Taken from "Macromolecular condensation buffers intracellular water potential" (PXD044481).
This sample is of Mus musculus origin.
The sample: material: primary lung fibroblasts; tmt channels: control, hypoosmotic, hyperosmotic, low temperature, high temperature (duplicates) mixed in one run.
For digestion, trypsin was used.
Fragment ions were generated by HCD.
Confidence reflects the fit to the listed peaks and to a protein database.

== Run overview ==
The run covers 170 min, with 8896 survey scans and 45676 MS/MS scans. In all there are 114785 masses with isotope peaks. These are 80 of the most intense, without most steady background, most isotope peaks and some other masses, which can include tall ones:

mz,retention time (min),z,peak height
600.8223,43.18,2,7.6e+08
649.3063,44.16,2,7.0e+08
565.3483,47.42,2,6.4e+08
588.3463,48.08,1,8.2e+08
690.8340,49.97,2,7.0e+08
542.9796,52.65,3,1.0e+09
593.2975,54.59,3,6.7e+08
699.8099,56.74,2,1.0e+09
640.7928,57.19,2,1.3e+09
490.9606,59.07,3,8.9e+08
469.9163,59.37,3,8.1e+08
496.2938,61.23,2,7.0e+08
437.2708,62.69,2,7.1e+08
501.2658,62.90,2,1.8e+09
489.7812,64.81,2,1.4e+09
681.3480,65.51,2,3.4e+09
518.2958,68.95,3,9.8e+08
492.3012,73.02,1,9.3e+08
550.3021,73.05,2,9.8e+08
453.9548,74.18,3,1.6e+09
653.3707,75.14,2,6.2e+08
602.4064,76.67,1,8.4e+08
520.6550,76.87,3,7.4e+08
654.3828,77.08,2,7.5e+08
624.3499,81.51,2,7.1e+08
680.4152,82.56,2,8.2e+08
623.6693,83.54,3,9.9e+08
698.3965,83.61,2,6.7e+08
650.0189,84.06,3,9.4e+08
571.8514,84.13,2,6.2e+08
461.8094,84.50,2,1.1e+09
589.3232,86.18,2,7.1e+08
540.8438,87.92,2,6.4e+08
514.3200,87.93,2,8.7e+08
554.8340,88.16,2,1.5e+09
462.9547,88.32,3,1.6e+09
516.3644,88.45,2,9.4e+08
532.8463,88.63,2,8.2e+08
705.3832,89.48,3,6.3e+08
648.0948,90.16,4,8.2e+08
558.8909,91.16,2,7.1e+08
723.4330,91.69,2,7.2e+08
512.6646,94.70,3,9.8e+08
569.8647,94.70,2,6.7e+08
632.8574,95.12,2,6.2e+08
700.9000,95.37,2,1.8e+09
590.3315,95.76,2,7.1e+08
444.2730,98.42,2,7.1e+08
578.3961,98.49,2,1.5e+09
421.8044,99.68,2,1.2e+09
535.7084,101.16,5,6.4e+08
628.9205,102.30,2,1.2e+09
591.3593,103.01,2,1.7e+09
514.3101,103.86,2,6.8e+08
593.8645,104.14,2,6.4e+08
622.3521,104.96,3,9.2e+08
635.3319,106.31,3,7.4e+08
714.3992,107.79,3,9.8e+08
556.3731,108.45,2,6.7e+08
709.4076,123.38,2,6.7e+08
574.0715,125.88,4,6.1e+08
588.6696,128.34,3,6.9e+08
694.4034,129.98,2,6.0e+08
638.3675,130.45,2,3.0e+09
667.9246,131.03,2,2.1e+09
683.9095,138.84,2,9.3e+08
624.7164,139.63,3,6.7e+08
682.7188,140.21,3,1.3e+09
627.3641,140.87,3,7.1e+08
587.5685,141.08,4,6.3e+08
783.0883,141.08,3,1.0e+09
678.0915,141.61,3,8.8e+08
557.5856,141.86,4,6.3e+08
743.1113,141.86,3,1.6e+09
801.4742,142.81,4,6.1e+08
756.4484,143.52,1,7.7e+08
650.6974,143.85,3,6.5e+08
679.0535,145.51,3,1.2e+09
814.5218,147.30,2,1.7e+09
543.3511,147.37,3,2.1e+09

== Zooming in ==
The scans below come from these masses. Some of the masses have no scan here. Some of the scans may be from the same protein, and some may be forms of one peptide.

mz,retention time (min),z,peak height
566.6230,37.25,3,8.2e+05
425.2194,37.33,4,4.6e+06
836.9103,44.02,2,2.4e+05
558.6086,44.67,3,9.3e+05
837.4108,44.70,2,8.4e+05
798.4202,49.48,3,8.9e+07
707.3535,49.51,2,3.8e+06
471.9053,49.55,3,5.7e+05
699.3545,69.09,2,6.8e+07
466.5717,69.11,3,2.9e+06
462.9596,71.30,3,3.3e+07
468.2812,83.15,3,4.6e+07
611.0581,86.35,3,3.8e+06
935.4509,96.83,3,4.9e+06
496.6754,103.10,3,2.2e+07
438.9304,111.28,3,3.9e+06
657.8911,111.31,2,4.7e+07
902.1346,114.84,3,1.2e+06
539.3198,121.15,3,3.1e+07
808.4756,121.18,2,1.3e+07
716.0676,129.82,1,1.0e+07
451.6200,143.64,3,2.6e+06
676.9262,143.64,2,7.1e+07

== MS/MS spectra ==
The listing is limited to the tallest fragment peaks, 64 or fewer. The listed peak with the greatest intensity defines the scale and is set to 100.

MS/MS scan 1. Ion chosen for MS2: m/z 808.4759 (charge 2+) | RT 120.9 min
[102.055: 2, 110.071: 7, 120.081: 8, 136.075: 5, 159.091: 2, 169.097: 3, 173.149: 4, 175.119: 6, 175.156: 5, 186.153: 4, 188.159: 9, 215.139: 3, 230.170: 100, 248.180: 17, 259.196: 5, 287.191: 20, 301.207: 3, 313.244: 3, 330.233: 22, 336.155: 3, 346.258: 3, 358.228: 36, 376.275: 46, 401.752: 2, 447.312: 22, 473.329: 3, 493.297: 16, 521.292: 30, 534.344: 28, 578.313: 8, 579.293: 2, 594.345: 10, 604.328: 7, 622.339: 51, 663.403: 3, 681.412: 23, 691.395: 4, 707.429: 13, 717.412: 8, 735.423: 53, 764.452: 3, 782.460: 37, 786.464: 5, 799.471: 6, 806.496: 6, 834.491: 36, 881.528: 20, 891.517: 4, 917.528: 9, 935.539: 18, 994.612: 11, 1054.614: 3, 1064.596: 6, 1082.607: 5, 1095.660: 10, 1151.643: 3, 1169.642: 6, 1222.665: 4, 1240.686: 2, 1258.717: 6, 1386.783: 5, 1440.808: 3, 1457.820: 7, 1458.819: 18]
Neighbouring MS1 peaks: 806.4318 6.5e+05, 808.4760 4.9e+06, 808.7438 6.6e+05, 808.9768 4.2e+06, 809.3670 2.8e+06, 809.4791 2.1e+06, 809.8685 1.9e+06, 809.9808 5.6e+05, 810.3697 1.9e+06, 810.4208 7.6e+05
Match: (+229.16)-GAYTLVTFSAK(+229.16) (near certain, 99%)
From: Lysosomal alpha-glucosidase (Gaa, P70699)
Fragment assignments: 230.170 -> whole tag | 735.423 -> b5 | 622.339 -> b4 | 376.275 -> y1 | 782.460 -> y5 | 358.228 -> b2 | 834.491 -> b6 | 521.292 -> b3 | 534.344 -> y3 | 681.412 -> y4 | 447.312 -> y2 | 330.233 -> a2 | 287.191 -> b1 | 881.528 -> y6 | 935.539 -> b7 | 493.297 -> a3 | 707.429 -> a5 | 994.612 -> y7 | 1095.660 -> y8 | 594.345 -> a4 | 917.528 -> b7-H2O | 717.412 -> b5-H2O | 120.081 -> imm F | 604.328 -> b4-H2O | 1064.596 -> b8-H2O | 799.471 -> precursor-H2O 2+ | 806.496 -> a6 | 1258.717 -> y9 | 1169.642 -> b9 | 1082.607 -> b8 | 259.196 -> a1 | 136.075 -> imm Y | 1222.665 -> b10-H2O | 1054.614 -> a8 | 215.139 -> int(TL) | 663.403 -> y4-H2O | 336.155 -> int(AYT) | 764.452 -> y5-H2O | 1240.686 -> b10

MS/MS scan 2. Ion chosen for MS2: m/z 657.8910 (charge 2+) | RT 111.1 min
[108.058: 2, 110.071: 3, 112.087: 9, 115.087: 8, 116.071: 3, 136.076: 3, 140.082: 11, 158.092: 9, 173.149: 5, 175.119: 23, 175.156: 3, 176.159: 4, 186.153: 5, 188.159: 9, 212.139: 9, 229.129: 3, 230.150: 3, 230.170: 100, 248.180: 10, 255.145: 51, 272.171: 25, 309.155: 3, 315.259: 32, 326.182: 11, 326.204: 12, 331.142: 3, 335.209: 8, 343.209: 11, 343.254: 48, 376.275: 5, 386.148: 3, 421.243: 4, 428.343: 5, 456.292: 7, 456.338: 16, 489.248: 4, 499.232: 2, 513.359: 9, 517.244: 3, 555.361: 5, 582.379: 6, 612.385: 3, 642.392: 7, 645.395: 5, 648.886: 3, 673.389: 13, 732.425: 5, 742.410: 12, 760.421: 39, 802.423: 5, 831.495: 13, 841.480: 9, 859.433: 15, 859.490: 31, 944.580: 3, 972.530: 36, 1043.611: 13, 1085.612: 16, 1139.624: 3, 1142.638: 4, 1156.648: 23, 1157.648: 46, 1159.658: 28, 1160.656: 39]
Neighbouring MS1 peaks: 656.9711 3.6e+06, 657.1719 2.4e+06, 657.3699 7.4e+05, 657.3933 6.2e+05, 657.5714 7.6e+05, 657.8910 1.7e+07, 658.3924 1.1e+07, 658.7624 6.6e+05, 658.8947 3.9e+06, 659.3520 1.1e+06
Match: (+229.16)-LLGC(+57.02)SVLAPR (near certain, 99%)
From: Carboxypeptidase Z (Cpz, Q8R4V4)
Fragment assignments: 230.170 -> whole tag | 255.145 -> y2-NH3 | 343.254 -> b1 | 760.421 -> b5 | 972.530 -> y9 | 315.259 -> a1 | 859.490 -> b6 | 272.171 -> y2 | 175.119 -> y1 | 456.338 -> b2 | 831.495 -> a6 | 673.389 -> b4 | 1043.611 -> b8 | 742.410 -> b5-H2O | 326.182 -> y3-NH3 | 343.209 -> y3 | 112.087 -> imm R-NH3 | 158.092 -> y1-NH3 | 841.480 -> b6-H2O | 513.359 -> b3 | 642.392 -> y6 | 456.292 -> y4 | 802.423 -> y7 | 645.395 -> a4 | 732.425 -> a5 | 428.343 -> a2 | 555.361 -> y5 | 648.886 -> precursor-H2O 2+ | 331.142 -> int(LGC(+57.02))

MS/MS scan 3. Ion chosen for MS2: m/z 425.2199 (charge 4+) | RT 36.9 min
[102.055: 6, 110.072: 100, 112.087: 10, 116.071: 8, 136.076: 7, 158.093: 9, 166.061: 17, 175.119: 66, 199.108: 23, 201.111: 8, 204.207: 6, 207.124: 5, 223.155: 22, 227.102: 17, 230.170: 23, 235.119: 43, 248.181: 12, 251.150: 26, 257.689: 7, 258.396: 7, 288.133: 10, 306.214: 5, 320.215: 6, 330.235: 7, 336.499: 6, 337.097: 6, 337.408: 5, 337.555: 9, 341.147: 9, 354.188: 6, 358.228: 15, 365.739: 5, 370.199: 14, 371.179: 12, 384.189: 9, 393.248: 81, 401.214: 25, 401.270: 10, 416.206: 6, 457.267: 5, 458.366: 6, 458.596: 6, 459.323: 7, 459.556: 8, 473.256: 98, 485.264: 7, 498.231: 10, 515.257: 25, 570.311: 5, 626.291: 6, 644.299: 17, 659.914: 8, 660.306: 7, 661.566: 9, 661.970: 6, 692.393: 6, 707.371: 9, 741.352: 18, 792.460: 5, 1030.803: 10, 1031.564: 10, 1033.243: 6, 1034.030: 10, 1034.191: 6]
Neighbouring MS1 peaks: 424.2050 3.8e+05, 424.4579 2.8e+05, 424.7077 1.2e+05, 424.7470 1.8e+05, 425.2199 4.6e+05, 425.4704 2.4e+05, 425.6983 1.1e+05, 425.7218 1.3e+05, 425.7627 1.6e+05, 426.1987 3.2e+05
Match: (+229.16)-QDPHLHPENPER (near certain, 99%)
From: Large ribosomal subunit protein bL28m (Mrpl28, Q9D1B9)
Fragment assignments: 110.072 -> imm H | 473.256 -> b2 | 175.119 -> y1 | 235.119 -> int(PH) | 251.150 -> int(HL) | 515.257 -> y4 | 401.214 -> y3 | 230.170 -> whole tag | 199.108 -> int(PE-CO) | 223.155 -> int(HL-CO) | 741.352 -> y6 | 227.102 -> int(PE) | 644.299 -> y5 | 358.228 -> b1 | 371.179 -> y6 2+ | 498.231 -> y4-NH3 | 112.087 -> imm R-NH3 | 384.189 -> y3-NH3 | 341.147 -> int(PEN) | 158.093 -> y1-NH3 | 707.371 -> b4 | 201.111 -> y3 2+ | 330.235 -> a1 | 485.264 -> int(PHLH) | 354.188 -> b4 2+ | 626.291 -> y5-H2O | 102.055 -> imm E | 207.124 -> int(PH-CO) | 570.311 -> b3

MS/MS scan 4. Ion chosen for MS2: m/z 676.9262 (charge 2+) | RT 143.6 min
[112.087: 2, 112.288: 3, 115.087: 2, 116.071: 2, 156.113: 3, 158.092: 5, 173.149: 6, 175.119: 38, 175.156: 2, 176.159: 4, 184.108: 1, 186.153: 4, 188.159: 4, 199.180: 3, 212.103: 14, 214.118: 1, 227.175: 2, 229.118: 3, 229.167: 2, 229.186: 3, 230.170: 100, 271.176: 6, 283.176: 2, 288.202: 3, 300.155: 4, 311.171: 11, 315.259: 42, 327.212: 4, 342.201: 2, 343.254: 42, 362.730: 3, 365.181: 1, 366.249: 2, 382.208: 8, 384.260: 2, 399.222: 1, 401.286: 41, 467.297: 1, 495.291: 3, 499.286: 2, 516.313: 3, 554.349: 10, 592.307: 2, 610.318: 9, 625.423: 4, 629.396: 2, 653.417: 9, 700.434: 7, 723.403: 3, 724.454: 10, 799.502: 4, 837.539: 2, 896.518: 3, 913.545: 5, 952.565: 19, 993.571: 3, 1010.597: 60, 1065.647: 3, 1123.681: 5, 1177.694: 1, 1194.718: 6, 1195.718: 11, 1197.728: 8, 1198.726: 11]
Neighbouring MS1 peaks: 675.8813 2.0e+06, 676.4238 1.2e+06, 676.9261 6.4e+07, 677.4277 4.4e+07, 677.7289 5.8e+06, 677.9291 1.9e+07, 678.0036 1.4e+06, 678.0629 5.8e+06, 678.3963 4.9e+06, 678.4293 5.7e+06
Match: (+229.16)-LPNVALDLLR (near certain, 99%)
From: Myb-binding protein 1A (Mybbp1a, Q7TPV4)
Fragment assignments: 230.170 -> whole tag | 1010.597 -> y9 | 315.259 -> a1 | 343.254 -> b1 | 401.286 -> y3 | 175.119 -> y1 | 952.565 -> b7 | 212.103 -> int(PN) | 311.171 -> int(PNV) | 554.349 -> b3 | 724.454 -> b5 | 610.318 -> int(PNVALD) | 653.417 -> b4 | 382.208 -> int(PNVA) | 700.434 -> y6 | 271.176 -> y2-NH3 | 158.092 -> y1-NH3 | 913.545 -> y8 | 799.502 -> y7 | 625.423 -> a4 | 300.155 -> int(ALD) | 288.202 -> y2 | 199.180 -> int(LL-CO) | 495.291 -> int(PNVAL) | 516.313 -> y4 | 229.118 -> int(LD) | 1065.647 -> b8 | 993.571 -> y9-NH3 | 896.518 -> y8-NH3 | 384.260 -> y3-NH3 | 837.539 -> b6 | 112.087 -> imm R-NH3 | 629.396 -> y5 | 499.286 -> y4-NH3 | 227.175 -> int(LL) | 342.201 -> int(LDL) | 184.108 -> int(PN-CO) | 399.222 -> int(VALD) | 214.118 -> int(NV)

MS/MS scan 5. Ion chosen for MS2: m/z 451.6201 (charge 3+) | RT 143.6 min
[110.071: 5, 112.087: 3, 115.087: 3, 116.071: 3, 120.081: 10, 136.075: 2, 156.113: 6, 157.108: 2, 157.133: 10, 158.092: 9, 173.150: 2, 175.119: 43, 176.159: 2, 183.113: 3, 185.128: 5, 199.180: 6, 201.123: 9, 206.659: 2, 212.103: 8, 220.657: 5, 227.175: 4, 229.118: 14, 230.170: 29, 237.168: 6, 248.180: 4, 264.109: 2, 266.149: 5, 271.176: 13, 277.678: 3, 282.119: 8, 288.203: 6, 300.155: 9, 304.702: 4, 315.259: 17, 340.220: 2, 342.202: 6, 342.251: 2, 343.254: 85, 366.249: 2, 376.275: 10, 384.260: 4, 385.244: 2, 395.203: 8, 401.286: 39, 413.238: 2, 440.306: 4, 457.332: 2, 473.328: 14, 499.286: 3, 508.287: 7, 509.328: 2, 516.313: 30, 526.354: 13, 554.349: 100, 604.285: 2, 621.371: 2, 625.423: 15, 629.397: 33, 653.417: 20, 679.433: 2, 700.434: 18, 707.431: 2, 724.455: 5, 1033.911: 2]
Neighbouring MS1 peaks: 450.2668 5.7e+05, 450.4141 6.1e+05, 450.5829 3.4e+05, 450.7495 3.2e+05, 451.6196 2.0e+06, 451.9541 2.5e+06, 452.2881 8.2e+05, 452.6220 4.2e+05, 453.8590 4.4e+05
Same neutral mass as scan 4, in a different charge state and at about the same time. Shared peaks include that scan's b4, b5, y1, y2, y3, y4, y5 and y6.
Match: (+229.16)-LPNVALDLLR (near certain, 99%)
From: Myb-binding protein 1A (Mybbp1a, Q7TPV4)
Fragment assignments: 554.349 -> b3 | 343.254 -> b1 | 175.119 -> y1 | 401.286 -> y3 | 629.397 -> y5 | 516.313 -> y4 | 230.170 -> whole tag | 653.417 -> b4 | 700.434 -> y6 | 315.259 -> a1 | 625.423 -> a4 | 229.118 -> int(LD) | 526.354 -> a3 | 271.176 -> y2-NH3 | 157.133 -> int(AL-CO) | 201.123 -> int(LD-CO) | 300.155 -> int(ALD) | 158.092 -> y1-NH3 | 212.103 -> int(PN) | 342.202 -> int(LDL) | 288.203 -> y2 | 199.180 -> int(LL-CO) | 724.455 -> b5 | 185.128 -> int(AL) | 384.260 -> y3-NH3 | 440.306 -> b2 | 227.175 -> int(LL) | 112.087 -> imm R-NH3 | 499.286 -> y4-NH3 | 413.238 -> int(ALDL) | 707.431 -> b5-NH3 | 157.108 -> y1-H2O

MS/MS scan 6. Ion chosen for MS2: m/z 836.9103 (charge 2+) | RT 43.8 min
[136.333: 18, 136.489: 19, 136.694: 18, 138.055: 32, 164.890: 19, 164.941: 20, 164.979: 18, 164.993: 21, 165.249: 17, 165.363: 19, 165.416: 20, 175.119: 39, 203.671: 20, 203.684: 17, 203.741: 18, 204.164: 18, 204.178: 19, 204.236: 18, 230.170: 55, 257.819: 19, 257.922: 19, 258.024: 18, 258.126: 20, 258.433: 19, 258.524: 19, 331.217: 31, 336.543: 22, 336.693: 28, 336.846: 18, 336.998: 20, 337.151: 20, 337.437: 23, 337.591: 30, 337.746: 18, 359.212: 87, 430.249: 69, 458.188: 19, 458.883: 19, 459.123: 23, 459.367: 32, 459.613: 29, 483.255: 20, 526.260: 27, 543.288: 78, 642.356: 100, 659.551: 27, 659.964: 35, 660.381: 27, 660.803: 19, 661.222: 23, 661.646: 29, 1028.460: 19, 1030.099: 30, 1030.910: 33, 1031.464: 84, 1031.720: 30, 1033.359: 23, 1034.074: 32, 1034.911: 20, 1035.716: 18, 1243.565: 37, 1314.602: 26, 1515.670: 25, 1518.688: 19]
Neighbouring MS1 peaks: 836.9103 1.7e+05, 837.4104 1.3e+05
Match: (+229.16)-EAPTQC(+57.02)DVPPSSR (very likely, 90%)
From: Lysosomal alpha-glucosidase (Gaa, P70699)
Fragment assignments: 642.356 -> y6 | 359.212 -> b1 | 1031.464 -> b7 | 543.288 -> y5 | 430.249 -> b2 | 230.170 -> whole tag | 175.119 -> y1 | 1243.565 -> y11 | 331.217 -> a1 | 526.260 -> y5-NH3 | 1314.602 -> y12

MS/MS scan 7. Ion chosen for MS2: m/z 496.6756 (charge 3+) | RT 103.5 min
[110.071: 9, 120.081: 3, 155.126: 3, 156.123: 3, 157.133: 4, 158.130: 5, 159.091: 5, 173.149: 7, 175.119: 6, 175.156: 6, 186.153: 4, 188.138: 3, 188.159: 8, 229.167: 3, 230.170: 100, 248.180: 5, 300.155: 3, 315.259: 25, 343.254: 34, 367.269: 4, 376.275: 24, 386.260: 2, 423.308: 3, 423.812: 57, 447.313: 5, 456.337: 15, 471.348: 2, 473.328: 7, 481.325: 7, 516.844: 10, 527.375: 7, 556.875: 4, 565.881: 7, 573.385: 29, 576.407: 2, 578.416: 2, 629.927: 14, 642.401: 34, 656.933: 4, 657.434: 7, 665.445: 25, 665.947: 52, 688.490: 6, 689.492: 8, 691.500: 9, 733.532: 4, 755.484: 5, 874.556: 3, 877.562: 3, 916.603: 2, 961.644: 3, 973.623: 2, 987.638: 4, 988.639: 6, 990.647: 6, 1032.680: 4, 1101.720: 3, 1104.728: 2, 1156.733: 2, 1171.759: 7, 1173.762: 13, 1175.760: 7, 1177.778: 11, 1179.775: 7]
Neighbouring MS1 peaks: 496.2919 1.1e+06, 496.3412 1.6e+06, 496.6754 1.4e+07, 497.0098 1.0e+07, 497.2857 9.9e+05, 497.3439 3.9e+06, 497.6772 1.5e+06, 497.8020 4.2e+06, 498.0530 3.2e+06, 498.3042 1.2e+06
Match: (+229.16)-IIADIK(+229.16)K(+229.16) (near certain, 99%)
From: Charged multivesicular body protein 2a (Chmp2a, Q9DB34)
Fragment assignments: 230.170 -> whole tag | 423.812 -> y3 2+ | 642.401 -> b4 | 343.254 -> b1 | 573.385 -> y6 2+ | 315.259 -> a1 | 376.275 -> y1 | 456.337 -> b2 | 516.844 -> y5 2+ | 527.375 -> b3 | 481.325 -> y4 2+ | 755.484 -> b5 | 367.269 -> y2 2+ | 1032.680 -> y5 | 733.532 -> y2 | 556.875 -> b6 2+ | 300.155 -> int(IAD) | 961.644 -> y4

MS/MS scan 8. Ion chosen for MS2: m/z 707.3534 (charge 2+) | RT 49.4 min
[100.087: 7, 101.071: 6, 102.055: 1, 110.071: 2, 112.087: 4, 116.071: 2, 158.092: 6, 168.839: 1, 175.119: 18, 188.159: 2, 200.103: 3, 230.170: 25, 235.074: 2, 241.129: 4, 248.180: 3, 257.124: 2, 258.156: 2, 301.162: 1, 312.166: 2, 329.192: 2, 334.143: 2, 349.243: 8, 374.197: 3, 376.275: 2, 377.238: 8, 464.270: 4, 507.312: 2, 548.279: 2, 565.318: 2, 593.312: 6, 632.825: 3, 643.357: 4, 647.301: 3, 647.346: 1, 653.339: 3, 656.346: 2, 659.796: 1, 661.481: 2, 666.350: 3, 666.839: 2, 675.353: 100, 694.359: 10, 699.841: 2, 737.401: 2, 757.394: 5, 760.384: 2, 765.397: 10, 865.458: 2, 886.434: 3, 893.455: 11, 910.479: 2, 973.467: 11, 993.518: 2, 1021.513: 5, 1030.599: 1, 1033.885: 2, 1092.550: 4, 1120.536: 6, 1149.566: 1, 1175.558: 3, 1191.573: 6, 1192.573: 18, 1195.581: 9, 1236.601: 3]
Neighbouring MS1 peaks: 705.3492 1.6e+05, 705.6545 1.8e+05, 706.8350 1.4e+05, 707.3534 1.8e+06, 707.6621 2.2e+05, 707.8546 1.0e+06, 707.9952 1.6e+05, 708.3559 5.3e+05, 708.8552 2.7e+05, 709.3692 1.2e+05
Match: (+229.16)-FSETAQQAM(+15.99)R (near certain, 99%)
From: Lysosomal alpha-glucosidase (Gaa, P70699)
Fragment assignments: 675.353 -> precursor-CH4SO 2+ | 230.170 -> whole tag | 175.119 -> y1 | 893.455 -> b6 | 973.467 -> y9-CH4SO | 694.359 -> b4 | 765.397 -> b5 | 349.243 -> a1 | 377.238 -> b1 | 593.312 -> b3 | 158.092 -> y1-NH3 | 101.071 -> imm Q | 757.394 -> y7-CH4SO | 1021.513 -> b7 | 112.087 -> imm R-NH3 | 1092.550 -> b8 | 464.270 -> b2 | 886.434 -> y8-CH4SO | 565.318 -> a3 | 258.156 -> y2-CH4SO | 993.518 -> a7 | 865.458 -> a6 | 329.192 -> y3-CH4SO | 737.401 -> a5 | 656.346 -> y6-CH4SO | 102.055 -> imm E

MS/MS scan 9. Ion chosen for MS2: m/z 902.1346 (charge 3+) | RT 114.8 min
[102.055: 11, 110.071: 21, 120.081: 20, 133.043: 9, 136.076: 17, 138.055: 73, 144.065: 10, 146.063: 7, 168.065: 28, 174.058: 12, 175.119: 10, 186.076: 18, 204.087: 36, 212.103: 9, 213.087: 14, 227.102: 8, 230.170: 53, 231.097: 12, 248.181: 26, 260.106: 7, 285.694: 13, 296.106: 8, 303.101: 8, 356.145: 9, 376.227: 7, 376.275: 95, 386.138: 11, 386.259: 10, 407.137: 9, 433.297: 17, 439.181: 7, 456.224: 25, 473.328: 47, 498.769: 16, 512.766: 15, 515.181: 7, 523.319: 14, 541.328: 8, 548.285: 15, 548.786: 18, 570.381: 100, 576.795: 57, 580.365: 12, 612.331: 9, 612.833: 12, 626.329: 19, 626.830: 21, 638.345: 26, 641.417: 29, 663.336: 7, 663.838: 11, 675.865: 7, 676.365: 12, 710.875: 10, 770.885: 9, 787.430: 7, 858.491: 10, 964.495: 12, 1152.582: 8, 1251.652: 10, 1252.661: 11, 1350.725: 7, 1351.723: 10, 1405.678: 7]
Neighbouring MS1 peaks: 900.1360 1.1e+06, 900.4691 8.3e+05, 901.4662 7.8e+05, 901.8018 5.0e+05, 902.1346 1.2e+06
Match: (+229.16)-LNIK(+229.16)M(+15.99)QSYNPEGESSGRYR as its M+1 isotope (long shot, 35%) or (+229.16)-LNIK(+229.16)MQSYNP(+15.99)EGESSGRYR as its M+1 isotope (long shot, 5%)
These differ only in where the modification sits.
From: DNA-directed RNA polymerase II subunit GRINL1A (Polr2m, Q6P6I6), if the peptide is right
Fragment assignments (best match): 570.381 -> b3 | 230.170 -> whole tag | 638.345 -> y5 | 456.224 -> y8 2+ | 136.076 -> imm Y | 102.055 -> imm E | 175.119 -> y1

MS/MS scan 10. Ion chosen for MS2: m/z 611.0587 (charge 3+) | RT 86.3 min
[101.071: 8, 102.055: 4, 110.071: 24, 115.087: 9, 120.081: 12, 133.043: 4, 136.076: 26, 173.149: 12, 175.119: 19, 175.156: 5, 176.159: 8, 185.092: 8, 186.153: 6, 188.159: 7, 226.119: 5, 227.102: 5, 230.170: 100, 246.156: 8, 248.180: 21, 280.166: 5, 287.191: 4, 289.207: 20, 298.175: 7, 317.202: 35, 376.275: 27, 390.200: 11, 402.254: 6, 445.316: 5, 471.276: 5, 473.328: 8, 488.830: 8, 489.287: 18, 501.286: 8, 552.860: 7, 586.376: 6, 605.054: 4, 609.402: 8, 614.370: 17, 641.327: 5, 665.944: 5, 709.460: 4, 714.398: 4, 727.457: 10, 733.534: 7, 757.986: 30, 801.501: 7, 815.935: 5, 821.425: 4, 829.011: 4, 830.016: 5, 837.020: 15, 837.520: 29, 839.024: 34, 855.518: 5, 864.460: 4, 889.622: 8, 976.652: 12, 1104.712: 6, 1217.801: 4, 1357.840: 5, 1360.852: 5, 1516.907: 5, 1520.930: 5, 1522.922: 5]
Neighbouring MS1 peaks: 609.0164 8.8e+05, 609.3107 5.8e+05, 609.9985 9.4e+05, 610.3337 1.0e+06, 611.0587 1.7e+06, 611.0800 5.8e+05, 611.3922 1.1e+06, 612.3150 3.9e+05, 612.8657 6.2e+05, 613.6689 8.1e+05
Match: (+229.16)-SPSLLQSGVK(+229.16)K(+229.16) (near certain, 99%)
From: Myb-binding protein 1A (Mybbp1a, Q7TPV4)
Fragment assignments: 230.170 -> whole tag | 317.202 -> b1 | 757.986 -> y10 2+ | 376.275 -> y1 | 289.207 -> a1 | 614.370 -> b4 | 976.652 -> y5 | 727.457 -> b5 | 501.286 -> b3 | 488.830 -> y5 2+ | 889.622 -> y4 | 609.402 -> y7 2+ | 101.071 -> imm Q | 733.534 -> y2 | 552.860 -> y6 2+ | 298.175 -> int(PSL) | 1104.712 -> y6 | 586.376 -> a4 | 280.166 -> int(PSL-H2O) | 445.316 -> y4 2+ | 855.518 -> b6 | 665.944 -> y8 2+ | 709.460 -> y9 2+ | 1217.801 -> y7 | 605.054 -> precursor-H2O 3+

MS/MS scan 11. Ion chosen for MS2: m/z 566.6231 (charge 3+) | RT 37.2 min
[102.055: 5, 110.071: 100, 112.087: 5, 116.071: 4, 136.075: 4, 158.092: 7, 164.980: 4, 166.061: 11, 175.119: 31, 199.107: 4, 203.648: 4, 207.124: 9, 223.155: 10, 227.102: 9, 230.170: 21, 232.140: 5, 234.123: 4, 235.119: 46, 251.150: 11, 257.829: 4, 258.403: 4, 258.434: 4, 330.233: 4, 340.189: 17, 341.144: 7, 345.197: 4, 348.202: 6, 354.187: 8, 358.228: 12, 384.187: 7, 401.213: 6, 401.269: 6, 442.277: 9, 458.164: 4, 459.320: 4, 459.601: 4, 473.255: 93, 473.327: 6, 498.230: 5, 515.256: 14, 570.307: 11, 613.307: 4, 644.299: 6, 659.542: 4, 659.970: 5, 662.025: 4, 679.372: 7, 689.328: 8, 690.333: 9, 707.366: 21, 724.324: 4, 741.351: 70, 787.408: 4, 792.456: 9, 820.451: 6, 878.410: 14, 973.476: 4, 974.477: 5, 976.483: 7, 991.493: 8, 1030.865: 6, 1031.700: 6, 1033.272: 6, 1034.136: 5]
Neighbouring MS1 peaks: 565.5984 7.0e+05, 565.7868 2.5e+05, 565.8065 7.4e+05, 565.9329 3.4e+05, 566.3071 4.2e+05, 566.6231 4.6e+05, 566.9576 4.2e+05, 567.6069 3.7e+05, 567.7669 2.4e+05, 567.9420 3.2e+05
The same neutral mass as scan 3, in a different charge state and at about the same time. The peaks in common include that scan's b3, b4, b4 2+, y1, y3, y4, y5 and y6.
Match: (+229.16)-QDPHLHPENPER (near certain, 99%)
From: Large ribosomal subunit protein bL28m (Mrpl28, Q9D1B9)
Fragment assignments: 110.071 -> imm H | 473.255 -> b2 | 741.351 -> y6 | 235.119 -> int(PH) | 175.119 -> y1 | 707.366 -> b4 | 230.170 -> whole tag | 878.410 -> y7 | 515.256 -> y4 | 358.228 -> b1 | 251.150 -> int(HL) | 570.307 -> b3 | 223.155 -> int(HL-CO) | 792.456 -> a5 | 690.333 -> b4-NH3 | 207.124 -> int(PH-CO) | 227.102 -> int(PE) | 354.187 -> b4 2+ | 991.493 -> y8 | 341.144 -> int(PEN) | 158.092 -> y1-NH3 | 384.187 -> y3-NH3 | 679.372 -> a4 | 401.213 -> y3 | 820.451 -> b5 | 644.299 -> y5 | 348.202 -> int(PHL) | 974.477 -> y8-NH3 | 102.055 -> imm E | 112.087 -> imm R-NH3 | 498.230 -> y4-NH3 | 199.107 -> int(PE-CO) | 330.233 -> a1 | 724.324 -> y6-NH3 | 613.307 -> y10 2+ | 973.476 -> y8-H2O

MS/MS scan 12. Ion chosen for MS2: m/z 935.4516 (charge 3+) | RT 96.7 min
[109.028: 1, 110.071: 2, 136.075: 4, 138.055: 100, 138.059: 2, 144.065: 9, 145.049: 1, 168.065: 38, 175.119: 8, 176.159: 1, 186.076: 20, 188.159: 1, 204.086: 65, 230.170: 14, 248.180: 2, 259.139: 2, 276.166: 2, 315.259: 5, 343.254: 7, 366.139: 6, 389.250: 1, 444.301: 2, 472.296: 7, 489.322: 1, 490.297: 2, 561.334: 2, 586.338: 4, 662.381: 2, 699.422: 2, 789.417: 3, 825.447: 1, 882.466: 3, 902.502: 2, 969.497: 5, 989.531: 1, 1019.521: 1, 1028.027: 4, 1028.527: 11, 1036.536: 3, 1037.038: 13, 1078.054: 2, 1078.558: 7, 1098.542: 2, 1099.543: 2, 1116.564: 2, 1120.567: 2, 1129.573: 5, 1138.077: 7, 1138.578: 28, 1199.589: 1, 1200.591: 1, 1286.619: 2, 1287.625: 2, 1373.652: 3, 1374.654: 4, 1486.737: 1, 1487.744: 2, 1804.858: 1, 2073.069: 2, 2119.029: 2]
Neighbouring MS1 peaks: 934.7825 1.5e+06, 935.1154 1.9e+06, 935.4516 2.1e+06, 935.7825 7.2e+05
Match: (+229.16)-LEN(+730.26)LSSTESGYTATLTR as its M+2 isotope (very likely, 90%)
From: Lysosomal alpha-glucosidase (Gaa, P70699)
Fragment assignments: 138.055 -> oxonium HexNAc fragment | 204.086 -> oxonium HexNAc | 168.065 -> oxonium HexNAc-2H2O | 1138.578 -> Y1 2+ iso1 | 186.076 -> oxonium HexNAc-H2O | 230.170 -> whole tag | 1037.038 -> Y0 2+ iso1 | 144.065 -> oxonium HexNAc fragment | 175.119 -> y1 | 1138.077 -> Y1 2+ | 472.296 -> b2 | 343.254 -> b1 | 366.139 -> oxonium HexHexNAc | 969.497 -> y9 | 315.259 -> a1 | 1374.654 -> y13 iso1 | 586.338 -> b3 | 136.075 -> imm Y | 1373.652 -> y13 | 1036.536 -> Y0 2+ | 882.466 -> y8 | 1287.625 -> y12 iso1 | 662.381 -> y6 | 699.422 -> b4 | 1286.619 -> y12 | 561.334 -> y5 | 259.139 -> y2-NH3 | 490.297 -> y4 | 444.301 -> a2 | 276.166 -> y2 | 1099.543 -> y10 iso1 | 1098.542 -> y10 | 1487.744 -> y14 iso1 | 389.250 -> y3 | 1200.591 -> y11 iso1 | 1486.737 -> y14 | 1199.589 -> y11 | 825.447 -> y7

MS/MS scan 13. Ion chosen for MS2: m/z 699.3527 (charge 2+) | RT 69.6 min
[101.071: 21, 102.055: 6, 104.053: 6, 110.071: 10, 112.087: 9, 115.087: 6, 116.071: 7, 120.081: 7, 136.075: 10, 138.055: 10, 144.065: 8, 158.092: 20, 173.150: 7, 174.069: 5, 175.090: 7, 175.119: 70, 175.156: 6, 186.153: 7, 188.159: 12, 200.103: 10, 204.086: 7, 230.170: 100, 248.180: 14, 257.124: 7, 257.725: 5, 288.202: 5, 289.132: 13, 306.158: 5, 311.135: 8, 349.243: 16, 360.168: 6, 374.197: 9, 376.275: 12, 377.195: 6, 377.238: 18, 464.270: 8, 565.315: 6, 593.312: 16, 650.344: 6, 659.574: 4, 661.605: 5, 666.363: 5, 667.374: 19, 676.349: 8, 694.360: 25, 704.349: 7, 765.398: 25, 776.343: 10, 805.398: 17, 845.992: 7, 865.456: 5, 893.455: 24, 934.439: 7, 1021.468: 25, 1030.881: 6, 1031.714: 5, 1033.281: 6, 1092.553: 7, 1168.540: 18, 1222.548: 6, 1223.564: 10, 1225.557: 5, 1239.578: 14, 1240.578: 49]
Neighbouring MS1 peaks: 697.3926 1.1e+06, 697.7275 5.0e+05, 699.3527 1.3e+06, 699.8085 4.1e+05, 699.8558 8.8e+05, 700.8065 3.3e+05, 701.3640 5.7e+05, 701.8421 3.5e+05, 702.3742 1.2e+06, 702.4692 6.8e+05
Against scan 8, this peptide measures about 16.00 Da lighter. Shared peaks include scan 8's b1, b2, b3, b4, b5, b6, b8 and y1.
Match: (+229.16)-FSETAQQAMR (near certain, 99%)
From: Lysosomal alpha-glucosidase (Gaa, P70699)
Fragment assignments: 230.170 -> whole tag | 175.119 -> y1 | 1021.468 -> y9 | 765.398 -> b5 | 694.360 -> b4 | 893.455 -> b6 | 101.071 -> imm Q | 158.092 -> y1-NH3 | 377.238 -> b1 | 805.398 -> y7 | 349.243 -> a1 | 593.312 -> b3 | 289.132 -> y2-NH3 | 200.103 -> int(AQ) | 112.087 -> imm R-NH3 | 464.270 -> b2 | 676.349 -> b4-H2O | 120.081 -> imm F | 704.349 -> y6 | 1092.553 -> b8 | 934.439 -> y8 | 257.124 -> int(QQ) | 104.053 -> imm M | 360.168 -> y3-NH3 | 102.055 -> imm E | 377.195 -> y3 | 565.315 -> a3 | 306.158 -> y2 | 865.456 -> a6 | 666.363 -> a4

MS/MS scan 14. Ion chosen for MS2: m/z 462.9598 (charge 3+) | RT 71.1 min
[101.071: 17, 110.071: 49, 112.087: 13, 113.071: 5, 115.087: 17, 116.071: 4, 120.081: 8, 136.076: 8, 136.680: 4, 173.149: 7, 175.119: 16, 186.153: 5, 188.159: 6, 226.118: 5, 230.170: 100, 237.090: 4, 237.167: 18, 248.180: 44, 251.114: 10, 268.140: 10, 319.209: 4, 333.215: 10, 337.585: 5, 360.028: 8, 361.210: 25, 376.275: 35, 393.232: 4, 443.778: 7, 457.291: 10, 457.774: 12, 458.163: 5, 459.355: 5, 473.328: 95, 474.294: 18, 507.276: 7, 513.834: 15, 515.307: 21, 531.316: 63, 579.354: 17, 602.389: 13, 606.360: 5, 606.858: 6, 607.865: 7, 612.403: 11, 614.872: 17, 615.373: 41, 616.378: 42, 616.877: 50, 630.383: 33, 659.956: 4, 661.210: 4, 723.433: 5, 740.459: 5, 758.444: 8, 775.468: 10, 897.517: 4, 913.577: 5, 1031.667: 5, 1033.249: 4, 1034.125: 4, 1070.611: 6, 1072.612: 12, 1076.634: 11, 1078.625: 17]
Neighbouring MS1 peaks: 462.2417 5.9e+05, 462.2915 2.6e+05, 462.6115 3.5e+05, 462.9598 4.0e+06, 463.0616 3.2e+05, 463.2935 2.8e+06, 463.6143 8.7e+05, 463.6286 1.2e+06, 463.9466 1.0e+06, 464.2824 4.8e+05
Match: (+229.16)-MLGVQRPK(+229.16) (near certain, 99%)
From: Myb-binding protein 1A (Mybbp1a, Q7TPV4)
Fragment assignments: 230.170 -> whole tag | 473.328 -> y2 | 531.316 -> b3 | 376.275 -> y1 | 630.383 -> b4 | 361.210 -> b1 | 237.167 -> y2 2+ | 474.294 -> b2 | 101.071 -> imm Q | 513.834 -> y7 2+ | 602.389 -> a4 | 112.087 -> imm R-NH3 | 457.774 -> b6 2+ | 612.403 -> y3-NH3 | 457.291 -> y6 2+ | 333.215 -> a1 | 758.444 -> b5 | 913.577 -> y6 | 740.459 -> y4-NH3 | 897.517 -> b6-NH3

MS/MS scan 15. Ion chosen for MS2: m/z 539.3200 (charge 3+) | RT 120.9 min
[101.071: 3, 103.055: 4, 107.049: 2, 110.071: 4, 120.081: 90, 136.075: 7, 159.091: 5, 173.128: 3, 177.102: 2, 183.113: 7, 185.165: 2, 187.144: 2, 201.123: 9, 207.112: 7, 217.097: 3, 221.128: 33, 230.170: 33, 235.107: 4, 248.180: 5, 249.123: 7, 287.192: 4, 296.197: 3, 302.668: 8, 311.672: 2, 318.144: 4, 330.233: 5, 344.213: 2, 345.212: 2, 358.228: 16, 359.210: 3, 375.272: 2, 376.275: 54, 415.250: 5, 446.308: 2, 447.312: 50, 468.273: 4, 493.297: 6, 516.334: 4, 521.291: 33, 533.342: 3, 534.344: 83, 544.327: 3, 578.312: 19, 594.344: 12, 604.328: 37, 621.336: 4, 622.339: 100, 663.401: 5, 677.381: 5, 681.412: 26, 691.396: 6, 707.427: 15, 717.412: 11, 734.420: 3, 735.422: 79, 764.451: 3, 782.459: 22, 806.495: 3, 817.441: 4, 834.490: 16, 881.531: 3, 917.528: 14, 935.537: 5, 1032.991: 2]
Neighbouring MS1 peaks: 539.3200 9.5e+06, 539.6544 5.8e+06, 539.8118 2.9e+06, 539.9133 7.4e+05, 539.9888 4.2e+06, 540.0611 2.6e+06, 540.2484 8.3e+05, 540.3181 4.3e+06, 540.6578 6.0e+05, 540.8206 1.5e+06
Same neutral mass as scan 1, in a different charge state and at about the same time. Recurring here: that scan's b6, b7, y1, y2, y3, y4, y5 and y6.
Match: (+229.16)-GAYTLVTFSAK(+229.16) (near certain, 99%)
From: Lysosomal alpha-glucosidase (Gaa, P70699)
Fragment assignments: 622.339 -> b4 | 120.081 -> imm F | 534.344 -> y3 | 735.422 -> b5 | 376.275 -> y1 | 447.312 -> y2 | 604.328 -> b4-H2O | 221.128 -> int(TF-CO) | 230.170 -> whole tag | 521.291 -> b3 | 681.412 -> y4 | 782.459 -> y5 | 834.490 -> b6 | 358.228 -> b2 | 707.427 -> a5 | 917.528 -> b7-H2O | 594.344 -> a4 | 717.412 -> b5-H2O | 201.123 -> int(VT) | 183.113 -> int(VT-H2O) | 136.075 -> imm Y | 249.123 -> int(TF) | 207.112 -> int(AY-CO) | 493.297 -> a3 | 330.233 -> a2 | 935.537 -> b7 | 663.401 -> y4-H2O | 516.334 -> y3-H2O | 235.107 -> int(AY) | 287.192 -> b1 | 806.495 -> a6 | 173.128 -> int(VT-CO) | 764.451 -> y5-H2O | 881.531 -> y6

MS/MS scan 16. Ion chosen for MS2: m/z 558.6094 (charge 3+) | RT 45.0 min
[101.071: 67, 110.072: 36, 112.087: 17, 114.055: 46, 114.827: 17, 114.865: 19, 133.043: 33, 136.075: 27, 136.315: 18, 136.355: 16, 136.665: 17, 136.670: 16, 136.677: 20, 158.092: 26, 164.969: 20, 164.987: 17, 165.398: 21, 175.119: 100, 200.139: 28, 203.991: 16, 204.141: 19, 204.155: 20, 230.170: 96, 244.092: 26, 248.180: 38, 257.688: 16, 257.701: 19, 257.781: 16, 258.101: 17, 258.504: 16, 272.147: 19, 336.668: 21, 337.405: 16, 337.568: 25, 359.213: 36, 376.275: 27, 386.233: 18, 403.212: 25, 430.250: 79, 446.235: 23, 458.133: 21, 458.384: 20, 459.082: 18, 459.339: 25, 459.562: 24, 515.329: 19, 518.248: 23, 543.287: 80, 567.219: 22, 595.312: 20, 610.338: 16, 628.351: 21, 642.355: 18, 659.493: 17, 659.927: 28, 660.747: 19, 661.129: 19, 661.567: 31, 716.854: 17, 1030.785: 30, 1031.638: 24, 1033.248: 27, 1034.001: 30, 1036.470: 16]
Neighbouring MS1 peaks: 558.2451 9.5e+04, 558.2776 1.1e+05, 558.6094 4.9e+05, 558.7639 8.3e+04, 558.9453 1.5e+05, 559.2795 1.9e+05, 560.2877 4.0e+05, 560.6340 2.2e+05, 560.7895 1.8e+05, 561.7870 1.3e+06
Match: (+229.16)-EAPTQC(+57.02)DVPPSSR as its M+1 isotope (near certain, 99%)
From: Lysosomal alpha-glucosidase (Gaa, P70699)
Fragment assignments: 175.119 -> y1 | 230.170 -> whole tag | 543.287 -> y5 | 430.250 -> b2 | 101.071 -> imm Q | 359.213 -> b1 | 133.043 -> imm C(cam) | 158.092 -> y1-NH3 | 446.235 -> y4 | 628.351 -> b4 | 272.147 -> y5 2+ | 642.355 -> y6 | 112.087 -> imm R-NH3 | 610.338 -> b4-H2O

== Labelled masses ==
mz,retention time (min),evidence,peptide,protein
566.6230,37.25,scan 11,(+229.16)-QDPHLHPENPER,Mrpl28
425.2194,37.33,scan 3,(+229.16)-QDPHLHPENPER,Mrpl28
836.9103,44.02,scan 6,(+229.16)-EAPTQC(+57.02)DVPPSSR,Gaa
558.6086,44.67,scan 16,(+229.16)-EAPTQC(+57.02)DVPPSSR as its M+1 isotope,Gaa
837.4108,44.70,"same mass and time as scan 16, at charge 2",(+229.16)-EAPTQC(+57.02)DVPPSSR as its M+1 isotope,Gaa
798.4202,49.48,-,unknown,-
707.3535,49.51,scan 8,(+229.16)-FSETAQQAM(+15.99)R,Gaa
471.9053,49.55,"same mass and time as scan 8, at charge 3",(+229.16)-FSETAQQAM(+15.99)R,Gaa
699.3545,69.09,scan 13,(+229.16)-FSETAQQAMR,Gaa
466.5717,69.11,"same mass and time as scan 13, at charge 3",(+229.16)-FSETAQQAMR,Gaa
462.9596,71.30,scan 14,(+229.16)-MLGVQRPK(+229.16),Mybbp1a
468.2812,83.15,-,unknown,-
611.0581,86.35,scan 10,(+229.16)-SPSLLQSGVK(+229.16)K(+229.16),Mybbp1a
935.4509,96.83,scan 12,(+229.16)-LEN(+730.26)LSSTESGYTATLTR as its M+2 isotope,Gaa
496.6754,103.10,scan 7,(+229.16)-IIADIK(+229.16)K(+229.16),Chmp2a
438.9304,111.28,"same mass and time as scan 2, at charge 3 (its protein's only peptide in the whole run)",(+229.16)-LLGC(+57.02)SVLAPR,Cpz (rests on one peptide)
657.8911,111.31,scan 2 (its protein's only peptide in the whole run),(+229.16)-LLGC(+57.02)SVLAPR,Cpz (rests on one peptide)
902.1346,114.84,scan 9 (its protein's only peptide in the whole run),(+229.16)-LNIK(+229.16)M(+15.99)QSYNPEGESSGRYR as its M+1 isotope (only a guess),"Polr2m, if the peptide is right (rests on one peptide)"
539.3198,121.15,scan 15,(+229.16)-GAYTLVTFSAK(+229.16),Gaa
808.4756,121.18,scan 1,(+229.16)-GAYTLVTFSAK(+229.16),Gaa
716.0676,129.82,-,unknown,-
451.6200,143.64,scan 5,(+229.16)-LPNVALDLLR,Mybbp1a
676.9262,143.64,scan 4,(+229.16)-LPNVALDLLR,Mybbp1a

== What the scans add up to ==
- Scans 1, 6, 8, 12, 13, 15 and 16: 4 peptides of Lysosomal alpha-glucosidase (Gaa, P70699). These scans cover residues 77-89, 138-154, 687-696 and 872-882 of its 953 residues.
- Scans 4, 5, 10 and 14: 3 peptides of Myb-binding protein 1A (Mybbp1a, Q7TPV4). These scans cover residues 262-271, 1142-1149 and 1323-1333 of its 1344 residues.